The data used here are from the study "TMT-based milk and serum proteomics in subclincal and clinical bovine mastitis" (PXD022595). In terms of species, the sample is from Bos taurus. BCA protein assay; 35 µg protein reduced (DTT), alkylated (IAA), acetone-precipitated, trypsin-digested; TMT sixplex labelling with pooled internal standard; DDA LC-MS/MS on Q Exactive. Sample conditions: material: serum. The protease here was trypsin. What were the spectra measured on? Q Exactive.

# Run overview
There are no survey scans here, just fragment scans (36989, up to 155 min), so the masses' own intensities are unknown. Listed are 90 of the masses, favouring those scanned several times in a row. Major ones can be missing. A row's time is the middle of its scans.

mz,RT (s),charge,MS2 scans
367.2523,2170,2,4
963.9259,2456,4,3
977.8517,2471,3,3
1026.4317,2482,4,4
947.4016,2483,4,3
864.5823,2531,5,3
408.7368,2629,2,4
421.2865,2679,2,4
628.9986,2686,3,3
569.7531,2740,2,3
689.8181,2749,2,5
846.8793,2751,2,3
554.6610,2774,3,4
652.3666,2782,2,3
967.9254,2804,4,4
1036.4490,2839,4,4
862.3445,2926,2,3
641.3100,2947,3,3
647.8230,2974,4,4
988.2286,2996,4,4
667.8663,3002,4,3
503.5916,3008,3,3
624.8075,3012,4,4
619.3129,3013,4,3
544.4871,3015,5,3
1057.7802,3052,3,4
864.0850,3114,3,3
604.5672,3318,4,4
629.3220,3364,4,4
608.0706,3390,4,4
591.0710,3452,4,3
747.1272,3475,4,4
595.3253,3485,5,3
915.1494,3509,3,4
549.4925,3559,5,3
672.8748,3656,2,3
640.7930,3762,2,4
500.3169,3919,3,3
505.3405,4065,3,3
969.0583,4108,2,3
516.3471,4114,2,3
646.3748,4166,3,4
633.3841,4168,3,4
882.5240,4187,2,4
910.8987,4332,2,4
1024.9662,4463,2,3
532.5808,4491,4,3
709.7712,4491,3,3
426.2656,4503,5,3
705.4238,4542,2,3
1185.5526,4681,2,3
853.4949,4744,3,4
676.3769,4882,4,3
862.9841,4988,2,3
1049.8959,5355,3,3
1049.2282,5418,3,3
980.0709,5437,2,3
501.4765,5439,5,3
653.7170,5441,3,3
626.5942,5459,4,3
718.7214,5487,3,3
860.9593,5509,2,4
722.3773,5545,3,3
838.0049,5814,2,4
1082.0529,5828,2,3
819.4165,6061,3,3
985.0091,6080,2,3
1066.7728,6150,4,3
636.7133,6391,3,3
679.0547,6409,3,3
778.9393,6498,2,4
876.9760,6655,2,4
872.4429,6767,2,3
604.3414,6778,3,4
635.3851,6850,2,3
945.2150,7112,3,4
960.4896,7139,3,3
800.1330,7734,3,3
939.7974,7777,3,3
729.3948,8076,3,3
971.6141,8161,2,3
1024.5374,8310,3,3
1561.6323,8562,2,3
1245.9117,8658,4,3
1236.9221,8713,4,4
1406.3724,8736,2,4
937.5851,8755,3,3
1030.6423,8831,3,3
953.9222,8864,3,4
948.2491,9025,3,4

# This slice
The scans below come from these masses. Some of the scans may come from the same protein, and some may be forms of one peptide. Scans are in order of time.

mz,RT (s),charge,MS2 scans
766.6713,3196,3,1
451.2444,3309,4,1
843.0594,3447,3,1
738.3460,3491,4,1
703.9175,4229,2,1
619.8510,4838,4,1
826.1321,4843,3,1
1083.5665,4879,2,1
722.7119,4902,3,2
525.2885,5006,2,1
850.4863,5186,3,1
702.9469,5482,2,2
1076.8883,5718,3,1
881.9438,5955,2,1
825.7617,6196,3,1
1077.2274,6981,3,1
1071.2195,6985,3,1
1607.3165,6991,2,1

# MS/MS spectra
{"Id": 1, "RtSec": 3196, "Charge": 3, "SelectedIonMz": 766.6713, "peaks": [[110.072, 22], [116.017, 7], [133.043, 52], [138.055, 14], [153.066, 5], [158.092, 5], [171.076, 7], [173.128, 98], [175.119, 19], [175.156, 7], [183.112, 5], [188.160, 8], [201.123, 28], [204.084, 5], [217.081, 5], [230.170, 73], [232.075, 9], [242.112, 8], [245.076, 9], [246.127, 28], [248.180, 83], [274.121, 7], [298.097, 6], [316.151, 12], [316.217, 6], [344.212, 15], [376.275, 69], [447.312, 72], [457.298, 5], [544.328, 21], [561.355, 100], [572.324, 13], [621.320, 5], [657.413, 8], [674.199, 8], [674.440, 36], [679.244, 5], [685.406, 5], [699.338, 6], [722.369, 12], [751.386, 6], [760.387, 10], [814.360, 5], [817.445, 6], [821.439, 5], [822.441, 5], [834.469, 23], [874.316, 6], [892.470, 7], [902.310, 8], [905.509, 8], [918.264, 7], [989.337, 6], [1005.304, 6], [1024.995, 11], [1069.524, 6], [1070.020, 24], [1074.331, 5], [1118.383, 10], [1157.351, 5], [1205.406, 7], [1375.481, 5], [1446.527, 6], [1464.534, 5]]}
Peak identities: 376.275: y1, 447.312: y2, 561.355: y3, 674.440: y4, 834.469: y5, 905.509: y6, 201.123: b2, 316.151: b3, 902.310: b7, 989.337: b8, 1118.383: b9, 1464.534: b13, 544.328: y3-17, 657.413: y4-17, 817.445: y5-17, 183.112: b2-18, 1375.481: b12-18, 1446.527: b13-18, 173.128: a2, 874.316: a7, 217.081: SE internal, 232.075: AC[Carbamidomethyl] internal, 245.076: DE internal, 246.127: C[Carbamidomethyl]L-28 internal, 274.121: C[Carbamidomethyl]L internal, 298.097: C[Carbamidomethyl]H internal, 110.072: immonium H, 133.043: immonium C(cam), 230.170: cleaved tag
Sequence: SLDEC[Carbamidomethyl]C[Carbamidomethyl]HSESSTAC[Carbamidomethyl]LNAK[TMT6plex] (0.99)
From: Vitamin D-binding protein (GC, Q3MHN5)

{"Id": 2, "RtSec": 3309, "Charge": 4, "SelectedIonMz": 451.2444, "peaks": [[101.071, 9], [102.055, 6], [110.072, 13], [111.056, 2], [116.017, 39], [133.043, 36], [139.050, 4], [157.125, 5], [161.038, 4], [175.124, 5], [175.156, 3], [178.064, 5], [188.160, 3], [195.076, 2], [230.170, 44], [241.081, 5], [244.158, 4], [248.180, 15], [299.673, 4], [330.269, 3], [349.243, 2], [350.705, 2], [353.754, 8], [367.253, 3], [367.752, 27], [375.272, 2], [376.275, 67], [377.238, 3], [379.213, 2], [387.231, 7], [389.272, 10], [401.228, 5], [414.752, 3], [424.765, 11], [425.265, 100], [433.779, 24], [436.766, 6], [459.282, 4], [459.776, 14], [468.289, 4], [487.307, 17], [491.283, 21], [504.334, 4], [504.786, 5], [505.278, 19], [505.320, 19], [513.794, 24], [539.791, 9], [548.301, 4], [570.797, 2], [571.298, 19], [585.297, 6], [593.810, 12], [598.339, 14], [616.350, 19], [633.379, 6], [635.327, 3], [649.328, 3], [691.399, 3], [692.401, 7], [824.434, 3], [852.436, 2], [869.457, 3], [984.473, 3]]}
Peak identities: 376.275: y1, 505.320: y2, 633.379: y3, 377.238: b1, 367.752: b2(2+), 425.265: b3(2+), 505.278: b4(2+), 585.297: b5(2+), 649.328: b6(2+), 487.307: y2-18, 244.158: y2-18(2+), 616.350: y3-17, 349.243: a1, 101.071: immonium Q, 102.055: immonium E, 133.043: immonium C(cam), 230.170: cleaved tag
Sequence: [TMT6plex]-FK[TMT6plex]DC[Carbamidomethyl]C[Carbamidomethyl]QEK[TMT6plex] (0.99)
From: Vitamin D-binding protein (GC, Q3MHN5)

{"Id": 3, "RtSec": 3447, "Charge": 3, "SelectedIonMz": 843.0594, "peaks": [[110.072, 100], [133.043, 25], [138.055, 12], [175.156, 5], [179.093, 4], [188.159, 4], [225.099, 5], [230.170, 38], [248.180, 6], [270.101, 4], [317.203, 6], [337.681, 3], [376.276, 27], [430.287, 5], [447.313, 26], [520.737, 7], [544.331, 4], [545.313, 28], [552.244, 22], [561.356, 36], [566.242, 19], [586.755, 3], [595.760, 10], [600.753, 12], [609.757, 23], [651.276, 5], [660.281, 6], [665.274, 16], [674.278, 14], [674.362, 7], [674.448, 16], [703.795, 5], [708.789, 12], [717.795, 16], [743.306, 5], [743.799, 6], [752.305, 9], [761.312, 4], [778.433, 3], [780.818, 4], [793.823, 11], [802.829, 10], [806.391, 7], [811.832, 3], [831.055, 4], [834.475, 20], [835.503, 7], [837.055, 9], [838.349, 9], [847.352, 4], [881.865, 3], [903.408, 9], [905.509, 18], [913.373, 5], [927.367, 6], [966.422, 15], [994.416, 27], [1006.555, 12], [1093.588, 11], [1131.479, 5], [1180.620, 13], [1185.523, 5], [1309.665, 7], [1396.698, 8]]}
Against scan 1, this peptide measures about 229.16 Da heavier. The peaks in common include scan 1's y1, y2, y3, y5 and y6. Moved by the same mass: that scan's b2 to 430.287, b3 to 545.313, b7 to 1131.479.
Peak identities: 376.276: y1, 447.313: y2, 561.356: y3, 834.475: y5, 905.509: y6, 1006.555: y7, 1093.588: y8, 1180.620: y9, 1309.665: y10, 1396.698: y11, 317.203: b1, 430.287: b2, 545.313: b3, 674.362: b4, 994.416: b6, 1131.479: b7, 566.242: b7(2+), 609.757: b8(2+), 674.278: b9(2+), 717.795: b10(2+), 761.312: b11(2+), 811.832: b12(2+), 847.352: b13(2+), 927.367: b14(2+), 544.331: y3-17, 600.753: b8-18(2+), 665.274: b9-18(2+), 708.789: b10-18(2+), 752.305: b11-18(2+), 802.829: b12-18(2+), 838.349: b13-18(2+), 966.422: a6, 837.055: precursor-18(3+), 225.099: HS internal, 110.072: immonium H, 133.043: immonium C(cam), 230.170: cleaved tag
Sequence: [TMT6plex]-SLDEC[Carbamidomethyl]C[Carbamidomethyl]HSESSTAC[Carbamidomethyl]LNAK[TMT6plex] (0.99)
From: Vitamin D-binding protein (GC, Q3MHN5)

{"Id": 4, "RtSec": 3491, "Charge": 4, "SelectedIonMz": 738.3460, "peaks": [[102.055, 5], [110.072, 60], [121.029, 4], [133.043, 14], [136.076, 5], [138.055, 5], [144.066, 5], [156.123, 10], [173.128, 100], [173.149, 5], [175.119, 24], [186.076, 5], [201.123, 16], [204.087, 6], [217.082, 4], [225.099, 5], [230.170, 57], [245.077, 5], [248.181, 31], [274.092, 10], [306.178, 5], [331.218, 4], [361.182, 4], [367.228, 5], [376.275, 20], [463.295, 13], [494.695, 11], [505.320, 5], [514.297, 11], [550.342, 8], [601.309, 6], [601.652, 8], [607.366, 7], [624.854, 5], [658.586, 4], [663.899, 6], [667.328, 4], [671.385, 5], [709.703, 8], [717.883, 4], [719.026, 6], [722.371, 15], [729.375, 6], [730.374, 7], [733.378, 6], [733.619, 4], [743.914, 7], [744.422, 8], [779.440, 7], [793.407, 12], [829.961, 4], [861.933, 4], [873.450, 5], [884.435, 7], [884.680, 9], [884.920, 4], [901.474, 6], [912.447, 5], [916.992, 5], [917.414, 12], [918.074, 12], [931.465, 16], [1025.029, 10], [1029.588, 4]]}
Peak identities: 175.119: y1, 671.385: y6, 550.342: y8(2+), 367.228: y8(3+), 607.366: y9(2+), 663.899: y10(2+), 743.914: y11(2+), 779.440: y12(2+), 829.961: y13(2+), 916.992: y15(2+), 1025.029: y17(2+), 729.375: y18(3+), 917.414: y22(3+), 201.123: b2, 173.128: a2, 217.082: SE internal, 225.099: HS internal, 245.077: DE internal, 102.055: immonium E, 110.072: immonium H, 133.043: immonium C(cam), 230.170: cleaved tag, 744.422: y11(2+) M+1
Sequence: SLDEC[Carbamidomethyl]C[Carbamidomethyl]HSESSTAC[Carbamidomethyl]LNAK[TMT6plex]GPQLTR (0.99)
From: Vitamin D-binding protein (GC, Q3MHN5)

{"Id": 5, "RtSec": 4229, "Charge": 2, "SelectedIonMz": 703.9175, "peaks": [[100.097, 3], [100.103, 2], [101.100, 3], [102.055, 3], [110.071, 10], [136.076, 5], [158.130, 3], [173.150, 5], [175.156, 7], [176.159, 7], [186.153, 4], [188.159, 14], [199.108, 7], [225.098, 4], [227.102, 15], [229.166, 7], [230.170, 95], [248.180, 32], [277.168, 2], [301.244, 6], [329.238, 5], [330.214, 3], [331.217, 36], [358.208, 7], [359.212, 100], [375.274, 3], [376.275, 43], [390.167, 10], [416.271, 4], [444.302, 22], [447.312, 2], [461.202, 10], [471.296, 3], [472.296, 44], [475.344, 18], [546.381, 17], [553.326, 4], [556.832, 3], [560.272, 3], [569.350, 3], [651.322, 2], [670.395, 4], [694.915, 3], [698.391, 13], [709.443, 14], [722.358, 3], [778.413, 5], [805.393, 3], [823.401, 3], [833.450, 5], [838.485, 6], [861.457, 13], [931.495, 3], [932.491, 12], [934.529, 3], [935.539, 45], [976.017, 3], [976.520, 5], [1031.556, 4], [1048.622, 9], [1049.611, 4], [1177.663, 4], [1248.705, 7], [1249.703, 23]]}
Peak identities: 376.275: y1, 475.344: y2, 546.381: y3, 709.443: y4, 838.485: y5, 935.539: y6, 1048.622: y7, 359.212: b1, 472.296: b2, 569.350: b3, 698.391: b4, 861.457: b5, 932.491: b6, 1031.556: b7, 331.217: a1, 444.302: a2, 670.395: a4, 694.915: precursor-18(2+), 199.108: PE-28 internal, 227.102: PE internal, 390.167: PEY internal, 461.202: PEYA internal, 560.272: PEYAV internal, 102.055: immonium E, 136.076: immonium Y, 230.170: cleaved tag
Sequence: [TMT6plex]-ELPEYAVK[TMT6plex] (0.99)
From: Vitamin D-binding protein (GC, Q3MHN5)

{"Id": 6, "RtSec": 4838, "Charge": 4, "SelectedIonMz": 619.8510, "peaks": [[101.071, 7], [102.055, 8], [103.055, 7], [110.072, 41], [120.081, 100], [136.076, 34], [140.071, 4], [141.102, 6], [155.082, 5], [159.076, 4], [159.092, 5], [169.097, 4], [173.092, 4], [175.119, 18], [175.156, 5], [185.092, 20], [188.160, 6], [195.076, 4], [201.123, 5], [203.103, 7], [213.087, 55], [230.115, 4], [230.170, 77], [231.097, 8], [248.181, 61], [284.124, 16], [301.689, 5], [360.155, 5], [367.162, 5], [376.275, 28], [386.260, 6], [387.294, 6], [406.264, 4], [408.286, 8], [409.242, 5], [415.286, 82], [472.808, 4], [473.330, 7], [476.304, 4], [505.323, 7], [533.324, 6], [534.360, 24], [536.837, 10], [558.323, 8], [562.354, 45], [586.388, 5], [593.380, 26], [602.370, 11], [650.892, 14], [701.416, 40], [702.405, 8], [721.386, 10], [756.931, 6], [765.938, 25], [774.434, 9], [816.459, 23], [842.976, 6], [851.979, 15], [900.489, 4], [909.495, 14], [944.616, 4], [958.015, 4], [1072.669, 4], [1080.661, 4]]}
Peak identities: 175.119: y1, 408.286: y5(2+), 944.616: y6, 472.808: y6(2+), 1072.669: y7, 536.837: y7(2+), 593.380: y8(2+), 650.892: y9(2+), 701.416: y10(2+), 765.938: y11(2+), 816.459: y12(2+), 851.979: y13(2+), 909.495: y14(2+), 958.015: y15(2+), 415.286: b2, 562.354: b3, 774.434: b5, 586.388: y3-17, 756.931: y11-18(2+), 842.976: y13-18(2+), 900.489: y14-18(2+), 387.294: a2, 534.360: a3, 155.082: AT-18 internal, 173.092: AT internal, 185.092: PD-28 internal, 203.103: TE-28 internal, 213.087: PD internal, 231.097: TE internal, 284.124: PDA internal, 360.155: FPD internal, 101.071: immonium Q, 102.055: immonium E, 120.081: immonium F, 230.170: cleaved tag
Sequence: GK[TMT6plex]FPDATETDLQELVAK[TMT6plex]R (0.99)
From: Vitamin D-binding protein (GC, Q3MHN5)

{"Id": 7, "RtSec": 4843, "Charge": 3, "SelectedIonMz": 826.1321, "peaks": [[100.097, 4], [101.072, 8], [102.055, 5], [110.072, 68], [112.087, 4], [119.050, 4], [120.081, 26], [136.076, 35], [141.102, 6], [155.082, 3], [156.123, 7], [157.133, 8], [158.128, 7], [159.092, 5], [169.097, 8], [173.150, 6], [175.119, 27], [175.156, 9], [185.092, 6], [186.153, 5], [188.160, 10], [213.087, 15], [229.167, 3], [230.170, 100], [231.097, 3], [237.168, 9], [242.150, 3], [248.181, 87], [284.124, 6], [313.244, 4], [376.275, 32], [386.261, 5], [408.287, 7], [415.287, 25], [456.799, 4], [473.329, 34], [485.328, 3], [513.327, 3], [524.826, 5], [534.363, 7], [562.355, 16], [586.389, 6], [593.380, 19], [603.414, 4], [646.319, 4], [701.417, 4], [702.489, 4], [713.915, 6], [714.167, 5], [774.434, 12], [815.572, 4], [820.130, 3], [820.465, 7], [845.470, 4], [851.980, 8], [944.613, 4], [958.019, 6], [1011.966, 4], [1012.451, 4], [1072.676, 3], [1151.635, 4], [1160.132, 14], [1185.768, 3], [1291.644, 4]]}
The same neutral mass as scan 6, in a different charge state and at about the same time. Shared peaks include scan 6's y1, y5(2+), y6, y7, y8(2+), y10(2+), y13(2+) and y15(2+).
Peak identities: 175.119: y1, 603.414: y3, 702.489: y4, 815.572: y5, 408.287: y5(2+), 944.613: y6, 1072.676: y7, 593.380: y8(2+), 701.417: y10(2+), 851.980: y13(2+), 958.019: y15(2+), 415.287: b2, 562.355: b3, 774.434: b5, 845.470: b6, 1291.644: b10, 646.319: b10(2+), 1151.635: b17(2+), 586.389: y3-17, 534.363: a3, 820.130: precursor-18(3+), 820.465: precursor-17(3+), 284.124: PDA internal, 101.072: immonium Q, 102.055: immonium E, 112.087: immonium R-17, 120.081: immonium F, 230.170: cleaved tag
Sequence: GK[TMT6plex]FPDATETDLQELVAK[TMT6plex]R (0.99)
From: Vitamin D-binding protein (GC, Q3MHN5)

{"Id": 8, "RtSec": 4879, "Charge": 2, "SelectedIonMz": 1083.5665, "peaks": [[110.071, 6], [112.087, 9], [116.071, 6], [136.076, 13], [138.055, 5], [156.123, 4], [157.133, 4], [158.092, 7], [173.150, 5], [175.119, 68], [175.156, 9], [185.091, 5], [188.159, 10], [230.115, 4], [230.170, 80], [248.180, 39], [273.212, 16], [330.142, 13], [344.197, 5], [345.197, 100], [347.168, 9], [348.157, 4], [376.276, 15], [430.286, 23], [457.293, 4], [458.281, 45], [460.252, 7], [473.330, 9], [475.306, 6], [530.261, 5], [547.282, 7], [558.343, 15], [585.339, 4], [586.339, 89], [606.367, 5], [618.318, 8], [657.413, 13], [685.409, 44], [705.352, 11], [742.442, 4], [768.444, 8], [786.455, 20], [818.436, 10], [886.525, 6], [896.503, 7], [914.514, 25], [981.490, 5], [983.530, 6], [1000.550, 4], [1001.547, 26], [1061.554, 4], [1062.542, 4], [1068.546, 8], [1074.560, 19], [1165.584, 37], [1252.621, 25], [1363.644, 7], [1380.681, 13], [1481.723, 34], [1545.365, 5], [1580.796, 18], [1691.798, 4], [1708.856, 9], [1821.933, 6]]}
Peak identities: 175.119: y1, 347.168: y3, 460.252: y4, 547.282: y5, 618.318: y6, 705.352: y7, 818.436: y8, 1580.796: y15, 1708.856: y16, 1821.933: y17, 345.197: b1, 458.281: b2, 586.339: b3, 1061.554: b7, 158.092: y1-17, 330.142: y3-17, 530.261: y5-17, 430.286: a2, 558.343: a3, 1074.560: precursor-18(2+), 112.087: immonium R-17, 230.170: cleaved tag
Sequence: [TMT6plex]-DLQM[Oxidation]IQSLSSLSASLGDR (0.99)
From: Immunoglobulin V-set domain-containing protein (A0A3Q1MHM9)

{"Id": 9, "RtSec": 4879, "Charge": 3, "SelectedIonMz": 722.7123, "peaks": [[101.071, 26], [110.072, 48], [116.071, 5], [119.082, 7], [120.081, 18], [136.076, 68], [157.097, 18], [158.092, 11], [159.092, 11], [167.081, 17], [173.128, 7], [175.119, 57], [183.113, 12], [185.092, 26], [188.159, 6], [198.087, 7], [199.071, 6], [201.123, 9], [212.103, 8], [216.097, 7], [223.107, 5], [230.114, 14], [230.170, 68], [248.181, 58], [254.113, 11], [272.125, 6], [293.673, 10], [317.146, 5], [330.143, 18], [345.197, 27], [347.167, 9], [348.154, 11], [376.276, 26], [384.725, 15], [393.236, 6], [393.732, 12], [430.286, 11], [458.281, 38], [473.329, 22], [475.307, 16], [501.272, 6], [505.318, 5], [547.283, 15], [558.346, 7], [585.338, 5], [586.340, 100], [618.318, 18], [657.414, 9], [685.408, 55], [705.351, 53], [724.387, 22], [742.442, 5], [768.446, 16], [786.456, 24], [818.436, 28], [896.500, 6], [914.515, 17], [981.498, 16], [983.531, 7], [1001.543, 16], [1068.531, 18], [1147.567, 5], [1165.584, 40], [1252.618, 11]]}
Same neutral mass as scan 8, in a different charge state and at about the same time. The peaks in common include that scan's b2, b3, y1, y3, y5, y6, y7 and y8.
Peak identities: 175.119: y1, 347.167: y3, 547.283: y5, 618.318: y6, 705.351: y7, 818.436: y8, 345.197: b1, 458.281: b2, 586.340: b3, 158.092: y1-17, 330.143: y3-17, 430.286: a2, 558.346: a3, 101.071: immonium Q, 230.170: cleaved tag
Sequence: [TMT6plex]-DLQM[Oxidation]IQSLSSLSASLGDR (0.99)
From: Immunoglobulin V-set domain-containing protein (A0A3Q1MHM9)

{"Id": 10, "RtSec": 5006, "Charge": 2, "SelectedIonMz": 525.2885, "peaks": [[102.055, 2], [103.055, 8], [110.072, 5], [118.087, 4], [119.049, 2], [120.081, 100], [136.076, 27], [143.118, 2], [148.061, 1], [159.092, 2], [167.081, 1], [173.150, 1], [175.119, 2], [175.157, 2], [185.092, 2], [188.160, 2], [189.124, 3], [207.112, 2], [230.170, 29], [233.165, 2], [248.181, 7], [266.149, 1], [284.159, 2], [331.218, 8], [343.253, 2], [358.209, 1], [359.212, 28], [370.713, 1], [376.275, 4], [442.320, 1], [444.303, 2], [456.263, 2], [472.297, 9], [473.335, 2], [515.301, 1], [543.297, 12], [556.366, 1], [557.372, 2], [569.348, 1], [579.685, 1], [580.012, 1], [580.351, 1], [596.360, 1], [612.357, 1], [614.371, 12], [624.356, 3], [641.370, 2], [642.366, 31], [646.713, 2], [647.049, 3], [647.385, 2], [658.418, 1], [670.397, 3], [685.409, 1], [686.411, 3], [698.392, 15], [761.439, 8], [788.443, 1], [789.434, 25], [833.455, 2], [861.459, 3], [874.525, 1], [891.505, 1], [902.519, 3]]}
Compared with scan 5, this peptide measures about 357.26 Da lighter. Shared peaks include scan 5's b1, b2, b3, b4 and b5. Shifted by that mass: scan 5's y2 to 118.087 (y1 here), y3 to 189.124 (y2 here).
Peak identities: 118.087: y1, 189.124: y2, 359.212: b1, 472.297: b2, 569.348: b3, 698.392: b4, 861.459: b5, 331.218: a1, 444.303: a2, 670.397: a4, 833.455: a5, 102.055: immonium E, 136.076: immonium Y, 230.170: cleaved tag
Sequence: [TMT6plex]-ELPEYAV (0.98)
From: Vitamin D-binding protein (GC, Q3MHN5)

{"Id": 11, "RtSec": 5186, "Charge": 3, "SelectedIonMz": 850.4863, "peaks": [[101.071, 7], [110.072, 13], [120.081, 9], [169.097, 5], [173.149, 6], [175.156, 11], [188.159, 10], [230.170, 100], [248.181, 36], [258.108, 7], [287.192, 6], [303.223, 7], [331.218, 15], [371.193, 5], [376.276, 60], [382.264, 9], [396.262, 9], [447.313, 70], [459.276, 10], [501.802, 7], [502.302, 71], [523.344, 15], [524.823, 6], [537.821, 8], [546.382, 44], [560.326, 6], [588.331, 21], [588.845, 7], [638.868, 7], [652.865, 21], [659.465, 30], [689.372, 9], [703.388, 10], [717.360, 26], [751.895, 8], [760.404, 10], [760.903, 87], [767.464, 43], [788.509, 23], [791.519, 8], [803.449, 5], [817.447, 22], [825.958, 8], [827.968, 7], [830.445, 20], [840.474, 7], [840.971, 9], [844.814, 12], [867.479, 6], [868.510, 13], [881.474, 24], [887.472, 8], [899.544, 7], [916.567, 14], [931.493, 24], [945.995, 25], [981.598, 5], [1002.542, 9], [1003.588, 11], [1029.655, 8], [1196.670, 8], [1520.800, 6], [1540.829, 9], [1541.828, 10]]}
Peak identities: 376.276: y1, 447.313: y2, 546.382: y3, 659.465: y4, 788.509: y5, 916.567: y6, 1029.655: y7, 287.192: b1, 791.519: b3, 396.262: b3(2+), 1003.588: b5, 502.302: b5(2+), 537.821: b6(2+), 652.865: b8(2+), 703.388: b9(2+), 1520.800: b10, 760.903: b10(2+), 817.447: b11(2+), 881.474: b12(2+), 945.995: b13(2+), 1002.542: b14(2+), 899.544: y6-17, 751.895: b10-18(2+), 844.814: precursor-17(3+), 258.108: QE internal, 371.193: LQE internal, 101.071: immonium Q, 120.081: immonium F, 230.170: cleaved tag
Sequence: [TMT6plex]-GK[TMT6plex]FPDATETDLQELVAK[TMT6plex] (0.99)
From: Vitamin D-binding protein (GC, Q3MHN5)
Likely interfering peptide: [TMT6plex]-TQEELTPFFK[TMT6plex]/2 at m/z 849.48, with 459.276: b2, 523.344: y2, 717.360: b4, 767.464: y4, 830.445: b5, 868.510: y5, 931.493: b6, 981.598: y6

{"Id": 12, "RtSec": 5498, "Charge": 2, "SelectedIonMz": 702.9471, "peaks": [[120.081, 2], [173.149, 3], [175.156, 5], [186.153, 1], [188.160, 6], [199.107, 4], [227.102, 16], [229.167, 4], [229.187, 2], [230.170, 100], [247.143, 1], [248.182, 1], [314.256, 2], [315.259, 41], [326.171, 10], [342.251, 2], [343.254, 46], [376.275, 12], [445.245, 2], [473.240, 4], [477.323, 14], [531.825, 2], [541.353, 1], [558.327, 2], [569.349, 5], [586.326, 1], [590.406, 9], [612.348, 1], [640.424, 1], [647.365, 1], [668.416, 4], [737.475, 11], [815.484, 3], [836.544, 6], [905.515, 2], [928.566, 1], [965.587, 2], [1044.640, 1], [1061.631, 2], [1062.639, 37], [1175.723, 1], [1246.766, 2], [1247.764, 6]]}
Peak identities: 376.275: y1, 477.323: y2, 590.406: y3, 737.475: y4, 836.544: y5, 965.587: y6, 1062.639: y7, 531.825: y7(2+), 343.254: b1, 569.349: b3, 668.416: b4, 815.484: b5, 928.566: b6, 315.259: a1, 541.353: a3, 640.424: a4, 199.107: PE-28 internal, 227.102: PE internal, 247.143: VF internal, 326.171: PEV internal, 473.240: PEVF internal, 586.326: PEVFL internal, 120.081: immonium F, 230.170: cleaved tag
Sequence: [TMT6plex]-IPEVFLTK[TMT6plex] (0.99)
From: Vitamin D-binding protein (GC, Q3MHN5)

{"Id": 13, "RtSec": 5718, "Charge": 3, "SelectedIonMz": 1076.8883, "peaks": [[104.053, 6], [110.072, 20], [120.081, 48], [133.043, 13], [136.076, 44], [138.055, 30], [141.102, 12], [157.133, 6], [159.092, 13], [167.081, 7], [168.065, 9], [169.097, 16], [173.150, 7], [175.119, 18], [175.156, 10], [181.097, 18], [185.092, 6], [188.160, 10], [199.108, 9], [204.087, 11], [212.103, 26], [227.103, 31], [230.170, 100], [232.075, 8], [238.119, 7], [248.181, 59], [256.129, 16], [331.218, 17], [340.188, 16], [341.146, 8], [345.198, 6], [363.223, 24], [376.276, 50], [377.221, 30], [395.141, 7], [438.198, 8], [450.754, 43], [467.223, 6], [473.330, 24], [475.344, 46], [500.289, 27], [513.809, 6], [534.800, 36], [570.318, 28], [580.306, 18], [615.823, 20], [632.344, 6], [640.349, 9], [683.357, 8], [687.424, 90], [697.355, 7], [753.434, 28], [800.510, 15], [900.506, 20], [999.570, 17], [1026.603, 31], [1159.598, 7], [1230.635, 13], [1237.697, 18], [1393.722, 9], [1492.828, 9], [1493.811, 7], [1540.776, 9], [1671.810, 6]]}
Peak identities: 376.276: y1, 475.344: y2, 687.424: y4, 800.510: y5, 1026.603: y7, 513.809: y7(2+), 1237.697: y9, 1492.828: y12, 331.218: b1, 640.349: b4-64, 753.434: b5-64, 900.506: b6-64, 999.570: b7-64, 1159.598: b8-64, 1230.635: b9-64, 1540.776: b11-64, 1671.810: b12-64, 238.119: PAS-18 internal, 256.129: PAS internal, 340.188: PEL internal, 341.146: NPE internal, 395.141: C[Carbamidomethyl]AY internal, 438.198: PNPE internal, 467.223: PASPN internal, 104.053: immonium M, 120.081: immonium F, 133.043: immonium C(cam), 136.076: immonium Y, 230.170: cleaved tag
Sequence: [TMT6plex]-TPM[Oxidation]EIFVC[Carbamidomethyl]AYFMPASPNPELPDVK[TMT6plex] as its M+1 isotope (0.45); else [TMT6plex]-TPMEIFVC[Carbamidomethyl]AYFM[Oxidation]PASPNPELPDVK[TMT6plex] as its M+1 isotope (0.25)
The site of the modification is ambiguous.
From: Vitamin D-binding protein (GC, Q3MHN5), if the peptide is right

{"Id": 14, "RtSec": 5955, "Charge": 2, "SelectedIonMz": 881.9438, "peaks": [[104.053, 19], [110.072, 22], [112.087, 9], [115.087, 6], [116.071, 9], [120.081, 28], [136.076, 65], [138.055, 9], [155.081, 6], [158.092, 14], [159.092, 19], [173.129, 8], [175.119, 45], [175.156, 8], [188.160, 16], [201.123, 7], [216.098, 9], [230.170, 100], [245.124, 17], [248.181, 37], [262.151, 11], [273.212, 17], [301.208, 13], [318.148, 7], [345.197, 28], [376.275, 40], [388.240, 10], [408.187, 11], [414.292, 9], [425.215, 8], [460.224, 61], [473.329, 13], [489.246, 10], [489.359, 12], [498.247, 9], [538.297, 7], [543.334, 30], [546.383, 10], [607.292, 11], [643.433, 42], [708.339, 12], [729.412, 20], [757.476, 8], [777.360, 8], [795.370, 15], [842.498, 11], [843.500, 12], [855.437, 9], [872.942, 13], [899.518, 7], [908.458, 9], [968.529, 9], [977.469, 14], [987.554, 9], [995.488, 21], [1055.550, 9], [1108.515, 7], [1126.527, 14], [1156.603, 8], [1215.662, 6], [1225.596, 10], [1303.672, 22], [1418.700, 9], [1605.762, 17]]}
Peak identities: 175.119: y1, 262.151: y2, 425.215: y3, 538.297: y4, 855.437: y7, 968.529: y8, 1055.550: y9, 1156.603: y10, 1303.672: y11, 1418.700: y12, 345.197: b1, 460.224: b2, 607.292: b3, 708.339: b4, 795.370: b5, 908.458: b6, 995.488: b7, 1126.527: b8, 1225.596: b9, 158.092: y1-17, 245.124: y2-17, 408.187: y3-17, 777.360: b5-18, 977.469: b7-18, 1108.515: b8-18, 872.942: precursor-18(2+), 173.129: SL-28 internal, 201.123: SL internal, 318.148: SMV internal, 104.053: immonium M, 112.087: immonium R-17, 120.081: immonium F, 136.076: immonium Y, 230.170: cleaved tag
Sequence: [TMT6plex]-DDFTSLSMVLYSR (0.99)
From: a variant or close relative of Vitamin D-binding protein (GC, Q3MHN5)

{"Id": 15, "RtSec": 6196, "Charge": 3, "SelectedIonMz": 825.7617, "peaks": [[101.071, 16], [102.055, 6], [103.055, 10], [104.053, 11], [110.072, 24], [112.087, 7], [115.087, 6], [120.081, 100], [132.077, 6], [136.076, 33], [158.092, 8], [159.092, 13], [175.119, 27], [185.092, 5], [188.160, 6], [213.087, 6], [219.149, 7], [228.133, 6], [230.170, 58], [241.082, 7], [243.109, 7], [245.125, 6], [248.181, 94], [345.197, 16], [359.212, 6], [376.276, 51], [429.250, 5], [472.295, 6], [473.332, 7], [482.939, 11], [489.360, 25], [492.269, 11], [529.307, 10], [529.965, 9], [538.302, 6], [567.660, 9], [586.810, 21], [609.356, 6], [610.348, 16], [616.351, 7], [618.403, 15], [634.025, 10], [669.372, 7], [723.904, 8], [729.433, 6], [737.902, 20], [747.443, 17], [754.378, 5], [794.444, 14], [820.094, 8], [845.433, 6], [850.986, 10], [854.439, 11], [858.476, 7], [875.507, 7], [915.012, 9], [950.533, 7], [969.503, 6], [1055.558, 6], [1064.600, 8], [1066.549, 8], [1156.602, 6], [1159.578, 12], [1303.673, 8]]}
Compared with scan 14, the neutral mass is about 712.39 Da heavier. The peaks in common include scan 14's b1, y1, y4, y9, y10 and y11.
Peak identities: 175.119: y1, 538.302: y4, 1055.558: y9, 1156.602: y10, 1303.673: y11, 345.197: b1, 616.351: b4, 729.433: b5, 586.810: b9(2+), 754.378: b12(2+), 854.439: b14(2+), 969.503: b16(2+), 158.092: y1-17, 245.125: y2-17, 820.094: precursor-17(3+), 104.053: immonium M, 112.087: immonium R-17, 120.081: immonium F, 136.076: immonium Y, 230.170: cleaved tag
Sequence: [TMT6plex]-DLASLGRDDFTSLSMVLYSR (0.99)
From: a variant or close relative of Vitamin D-binding protein (GC, Q3MHN5)

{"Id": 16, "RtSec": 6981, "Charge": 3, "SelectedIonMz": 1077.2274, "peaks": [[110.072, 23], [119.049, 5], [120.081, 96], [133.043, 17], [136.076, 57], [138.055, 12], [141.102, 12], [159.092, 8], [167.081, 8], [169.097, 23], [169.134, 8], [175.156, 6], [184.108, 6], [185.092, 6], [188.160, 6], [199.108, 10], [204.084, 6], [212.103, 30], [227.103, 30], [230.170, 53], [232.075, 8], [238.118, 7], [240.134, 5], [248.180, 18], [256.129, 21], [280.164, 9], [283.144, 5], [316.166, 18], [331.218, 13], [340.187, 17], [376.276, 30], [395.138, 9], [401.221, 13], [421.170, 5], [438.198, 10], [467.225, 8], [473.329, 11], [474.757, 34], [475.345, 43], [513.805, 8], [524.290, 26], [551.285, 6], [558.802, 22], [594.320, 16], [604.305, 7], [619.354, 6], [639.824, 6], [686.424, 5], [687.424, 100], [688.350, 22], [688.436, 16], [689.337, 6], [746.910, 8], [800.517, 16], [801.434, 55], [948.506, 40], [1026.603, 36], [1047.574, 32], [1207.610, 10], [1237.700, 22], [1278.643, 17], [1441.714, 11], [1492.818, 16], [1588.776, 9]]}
Peak identities: 376.276: y1, 475.345: y2, 687.424: y4, 1026.603: y7, 513.805: y7(2+), 1237.700: y9, 619.354: y9(2+), 1492.818: y12, 746.910: y12(2+), 331.218: b1, 688.350: b4, 801.434: b5, 948.506: b6, 1047.574: b7, 1207.610: b8, 1278.643: b9, 1441.714: b10, 1588.776: b11, 141.102: PA-28 internal, 167.081: SP-18 internal, 169.097: PA internal, 184.108: PN-28 internal, 185.092: SP internal, 199.108: PE-28 internal, 212.103: PN internal, 227.103: PE internal, 232.075: C[Carbamidomethyl]A internal, 238.118: PAS-18 internal, 256.129: PAS internal, 340.187: PEL internal, 395.138: C[Carbamidomethyl]AY internal, 438.198: PNPE internal, 467.225: PASPN internal, 551.285: PNPEL internal, 120.081: immonium F, 133.043: immonium C(cam), 136.076: immonium Y, 230.170: cleaved tag
Sequence: [TMT6plex]-TPMEIFVC[Carbamidomethyl]AYFM[Oxidation]PASPNPELPDVK[TMT6plex] as its M+2 isotope (0.90)
From: Vitamin D-binding protein (GC, Q3MHN5)

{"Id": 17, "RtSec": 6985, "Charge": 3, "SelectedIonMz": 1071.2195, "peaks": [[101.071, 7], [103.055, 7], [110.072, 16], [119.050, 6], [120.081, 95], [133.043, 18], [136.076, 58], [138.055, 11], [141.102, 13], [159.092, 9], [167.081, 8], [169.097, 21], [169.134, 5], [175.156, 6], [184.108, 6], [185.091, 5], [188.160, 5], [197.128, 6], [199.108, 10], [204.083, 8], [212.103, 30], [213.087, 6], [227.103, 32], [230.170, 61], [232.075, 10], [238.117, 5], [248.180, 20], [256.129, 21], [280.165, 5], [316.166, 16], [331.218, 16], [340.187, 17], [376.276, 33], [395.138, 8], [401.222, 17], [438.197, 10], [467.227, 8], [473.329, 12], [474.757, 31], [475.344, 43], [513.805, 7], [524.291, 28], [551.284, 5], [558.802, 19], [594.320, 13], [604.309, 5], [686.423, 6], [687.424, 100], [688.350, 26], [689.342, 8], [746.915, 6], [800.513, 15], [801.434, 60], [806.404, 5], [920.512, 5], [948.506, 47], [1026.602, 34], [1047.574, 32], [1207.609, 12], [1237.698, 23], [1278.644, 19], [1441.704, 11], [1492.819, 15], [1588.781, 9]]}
Peak identities: 376.276: y1, 475.344: y2, 687.424: y4, 800.513: y5, 1026.602: y7, 513.805: y7(2+), 1237.698: y9, 1492.819: y12, 746.915: y12(2+), 331.218: b1, 688.350: b4, 801.434: b5, 948.506: b6, 1047.574: b7, 1207.609: b8, 1278.644: b9, 1441.704: b10, 1588.781: b11, 920.512: a6, 141.102: PA-28 internal, 167.081: SP-18 internal, 169.097: PA internal, 184.108: PN-28 internal, 185.091: SP internal, 199.108: PE-28 internal, 212.103: PN internal, 213.087: PD internal, 227.103: PE internal, 232.075: C[Carbamidomethyl]A internal, 238.117: PAS-18 internal, 256.129: PAS internal, 340.187: PEL internal, 395.138: C[Carbamidomethyl]AY internal, 438.197: PNPE internal, 467.227: PASPN internal, 551.284: PNPEL internal, 120.081: immonium F, 133.043: immonium C(cam), 136.076: immonium Y, 230.170: cleaved tag
Sequence: [TMT6plex]-TPMEIFVC[Carbamidomethyl]AYFMPASPNPELPDVK[TMT6plex] (0.99)
From: Vitamin D-binding protein (GC, Q3MHN5)

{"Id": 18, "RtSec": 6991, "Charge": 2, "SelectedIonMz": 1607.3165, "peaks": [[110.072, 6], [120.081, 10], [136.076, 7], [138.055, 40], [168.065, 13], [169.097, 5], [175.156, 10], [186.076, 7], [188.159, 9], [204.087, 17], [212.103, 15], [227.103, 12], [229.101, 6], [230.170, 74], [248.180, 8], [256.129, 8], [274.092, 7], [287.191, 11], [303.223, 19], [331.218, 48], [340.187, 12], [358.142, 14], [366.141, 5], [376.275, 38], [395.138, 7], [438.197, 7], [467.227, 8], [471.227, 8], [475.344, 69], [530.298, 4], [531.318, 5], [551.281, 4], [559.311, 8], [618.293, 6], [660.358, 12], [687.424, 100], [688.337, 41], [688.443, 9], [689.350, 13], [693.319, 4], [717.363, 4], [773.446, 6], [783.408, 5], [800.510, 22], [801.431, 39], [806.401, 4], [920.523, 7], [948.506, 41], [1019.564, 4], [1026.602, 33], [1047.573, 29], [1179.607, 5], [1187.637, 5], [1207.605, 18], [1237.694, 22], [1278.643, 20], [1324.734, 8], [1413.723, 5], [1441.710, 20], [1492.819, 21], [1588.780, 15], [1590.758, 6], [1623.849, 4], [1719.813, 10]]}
Peak identities: 376.275: y1, 475.344: y2, 687.424: y4, 800.510: y5, 1026.602: y7, 1237.694: y9, 1324.734: y10, 1492.819: y12, 1623.849: y13, 331.218: b1, 559.311: b3, 801.431: b5, 948.506: b6, 1047.573: b7, 1207.605: b8, 1278.643: b9, 1441.710: b10, 1588.780: b11, 1719.813: b12, 303.223: a1, 531.318: a3, 773.446: a5, 1179.607: a8, 169.097: PA internal, 212.103: PN internal, 227.103: PE internal, 229.101: PM internal, 256.129: PAS internal, 340.187: PEL internal, 358.142: PME internal, 395.138: C[Carbamidomethyl]AY internal, 438.197: PNPE internal, 467.227: PASPN internal, 471.227: PMEI internal, 551.281: PNPEL internal, 618.293: PMEIF internal, 717.363: PMEIFV internal, 120.081: immonium F, 136.076: immonium Y, 230.170: cleaved tag
Sequence: [TMT6plex]-TPMEIFVC[Carbamidomethyl]AYFMPASPNPELPDVK[TMT6plex] as its M+2 isotope (0.99)
From: Vitamin D-binding protein (GC, Q3MHN5)

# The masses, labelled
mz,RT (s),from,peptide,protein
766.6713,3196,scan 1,SLDEC[Carbamidomethyl]C[Carbamidomethyl]HSESSTAC[Carbamidomethyl]LNAK[TMT6plex],GC
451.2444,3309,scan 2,[TMT6plex]-FK[TMT6plex]DC[Carbamidomethyl]C[Carbamidomethyl]QEK[TMT6plex],GC
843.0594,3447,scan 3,[TMT6plex]-SLDEC[Carbamidomethyl]C[Carbamidomethyl]HSESSTAC[Carbamidomethyl]LNAK[TMT6plex],GC
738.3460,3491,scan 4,SLDEC[Carbamidomethyl]C[Carbamidomethyl]HSESSTAC[Carbamidomethyl]LNAK[TMT6plex]GPQLTR,GC
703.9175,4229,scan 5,[TMT6plex]-ELPEYAVK[TMT6plex],GC
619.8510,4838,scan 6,GK[TMT6plex]FPDATETDLQELVAK[TMT6plex]R,GC
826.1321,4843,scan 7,GK[TMT6plex]FPDATETDLQELVAK[TMT6plex]R,GC
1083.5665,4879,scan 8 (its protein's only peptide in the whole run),[TMT6plex]-DLQM[Oxidation]IQSLSSLSASLGDR,Immunoglobulin V-set domain-containing protein (A0A3Q1MHM9) (rests on one peptide)
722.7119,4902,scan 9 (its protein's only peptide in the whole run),[TMT6plex]-DLQM[Oxidation]IQSLSSLSASLGDR,Immunoglobulin V-set domain-containing protein (A0A3Q1MHM9) (rests on one peptide)
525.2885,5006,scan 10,[TMT6plex]-ELPEYAV,GC
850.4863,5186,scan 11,[TMT6plex]-GK[TMT6plex]FPDATETDLQELVAK[TMT6plex],GC
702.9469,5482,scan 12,[TMT6plex]-IPEVFLTK[TMT6plex],GC
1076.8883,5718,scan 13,[TMT6plex]-TPM[Oxidation]EIFVC[Carbamidomethyl]AYFMPASPNPELPDVK[TMT6plex] as its M+1 isotope (only a guess),"GC, if the peptide is right"
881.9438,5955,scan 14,[TMT6plex]-DDFTSLSMVLYSR,a variant or close relative of GC
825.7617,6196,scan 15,[TMT6plex]-DLASLGRDDFTSLSMVLYSR,a variant or close relative of GC
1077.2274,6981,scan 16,[TMT6plex]-TPMEIFVC[Carbamidomethyl]AYFM[Oxidation]PASPNPELPDVK[TMT6plex] as its M+2 isotope,GC
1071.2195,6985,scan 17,[TMT6plex]-TPMEIFVC[Carbamidomethyl]AYFMPASPNPELPDVK[TMT6plex],GC
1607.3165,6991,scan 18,[TMT6plex]-TPMEIFVC[Carbamidomethyl]AYFMPASPNPELPDVK[TMT6plex] as its M+2 isotope,GC

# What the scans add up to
- Scans 1, 2, 3, 4, 5, 6, 7, 10, 11, 12, 14, 15, 16, 17 and 18: 11 peptides of Vitamin D-binding protein (GC, Q3MHN5) or of its close relatives. Scan 13 may belong here too.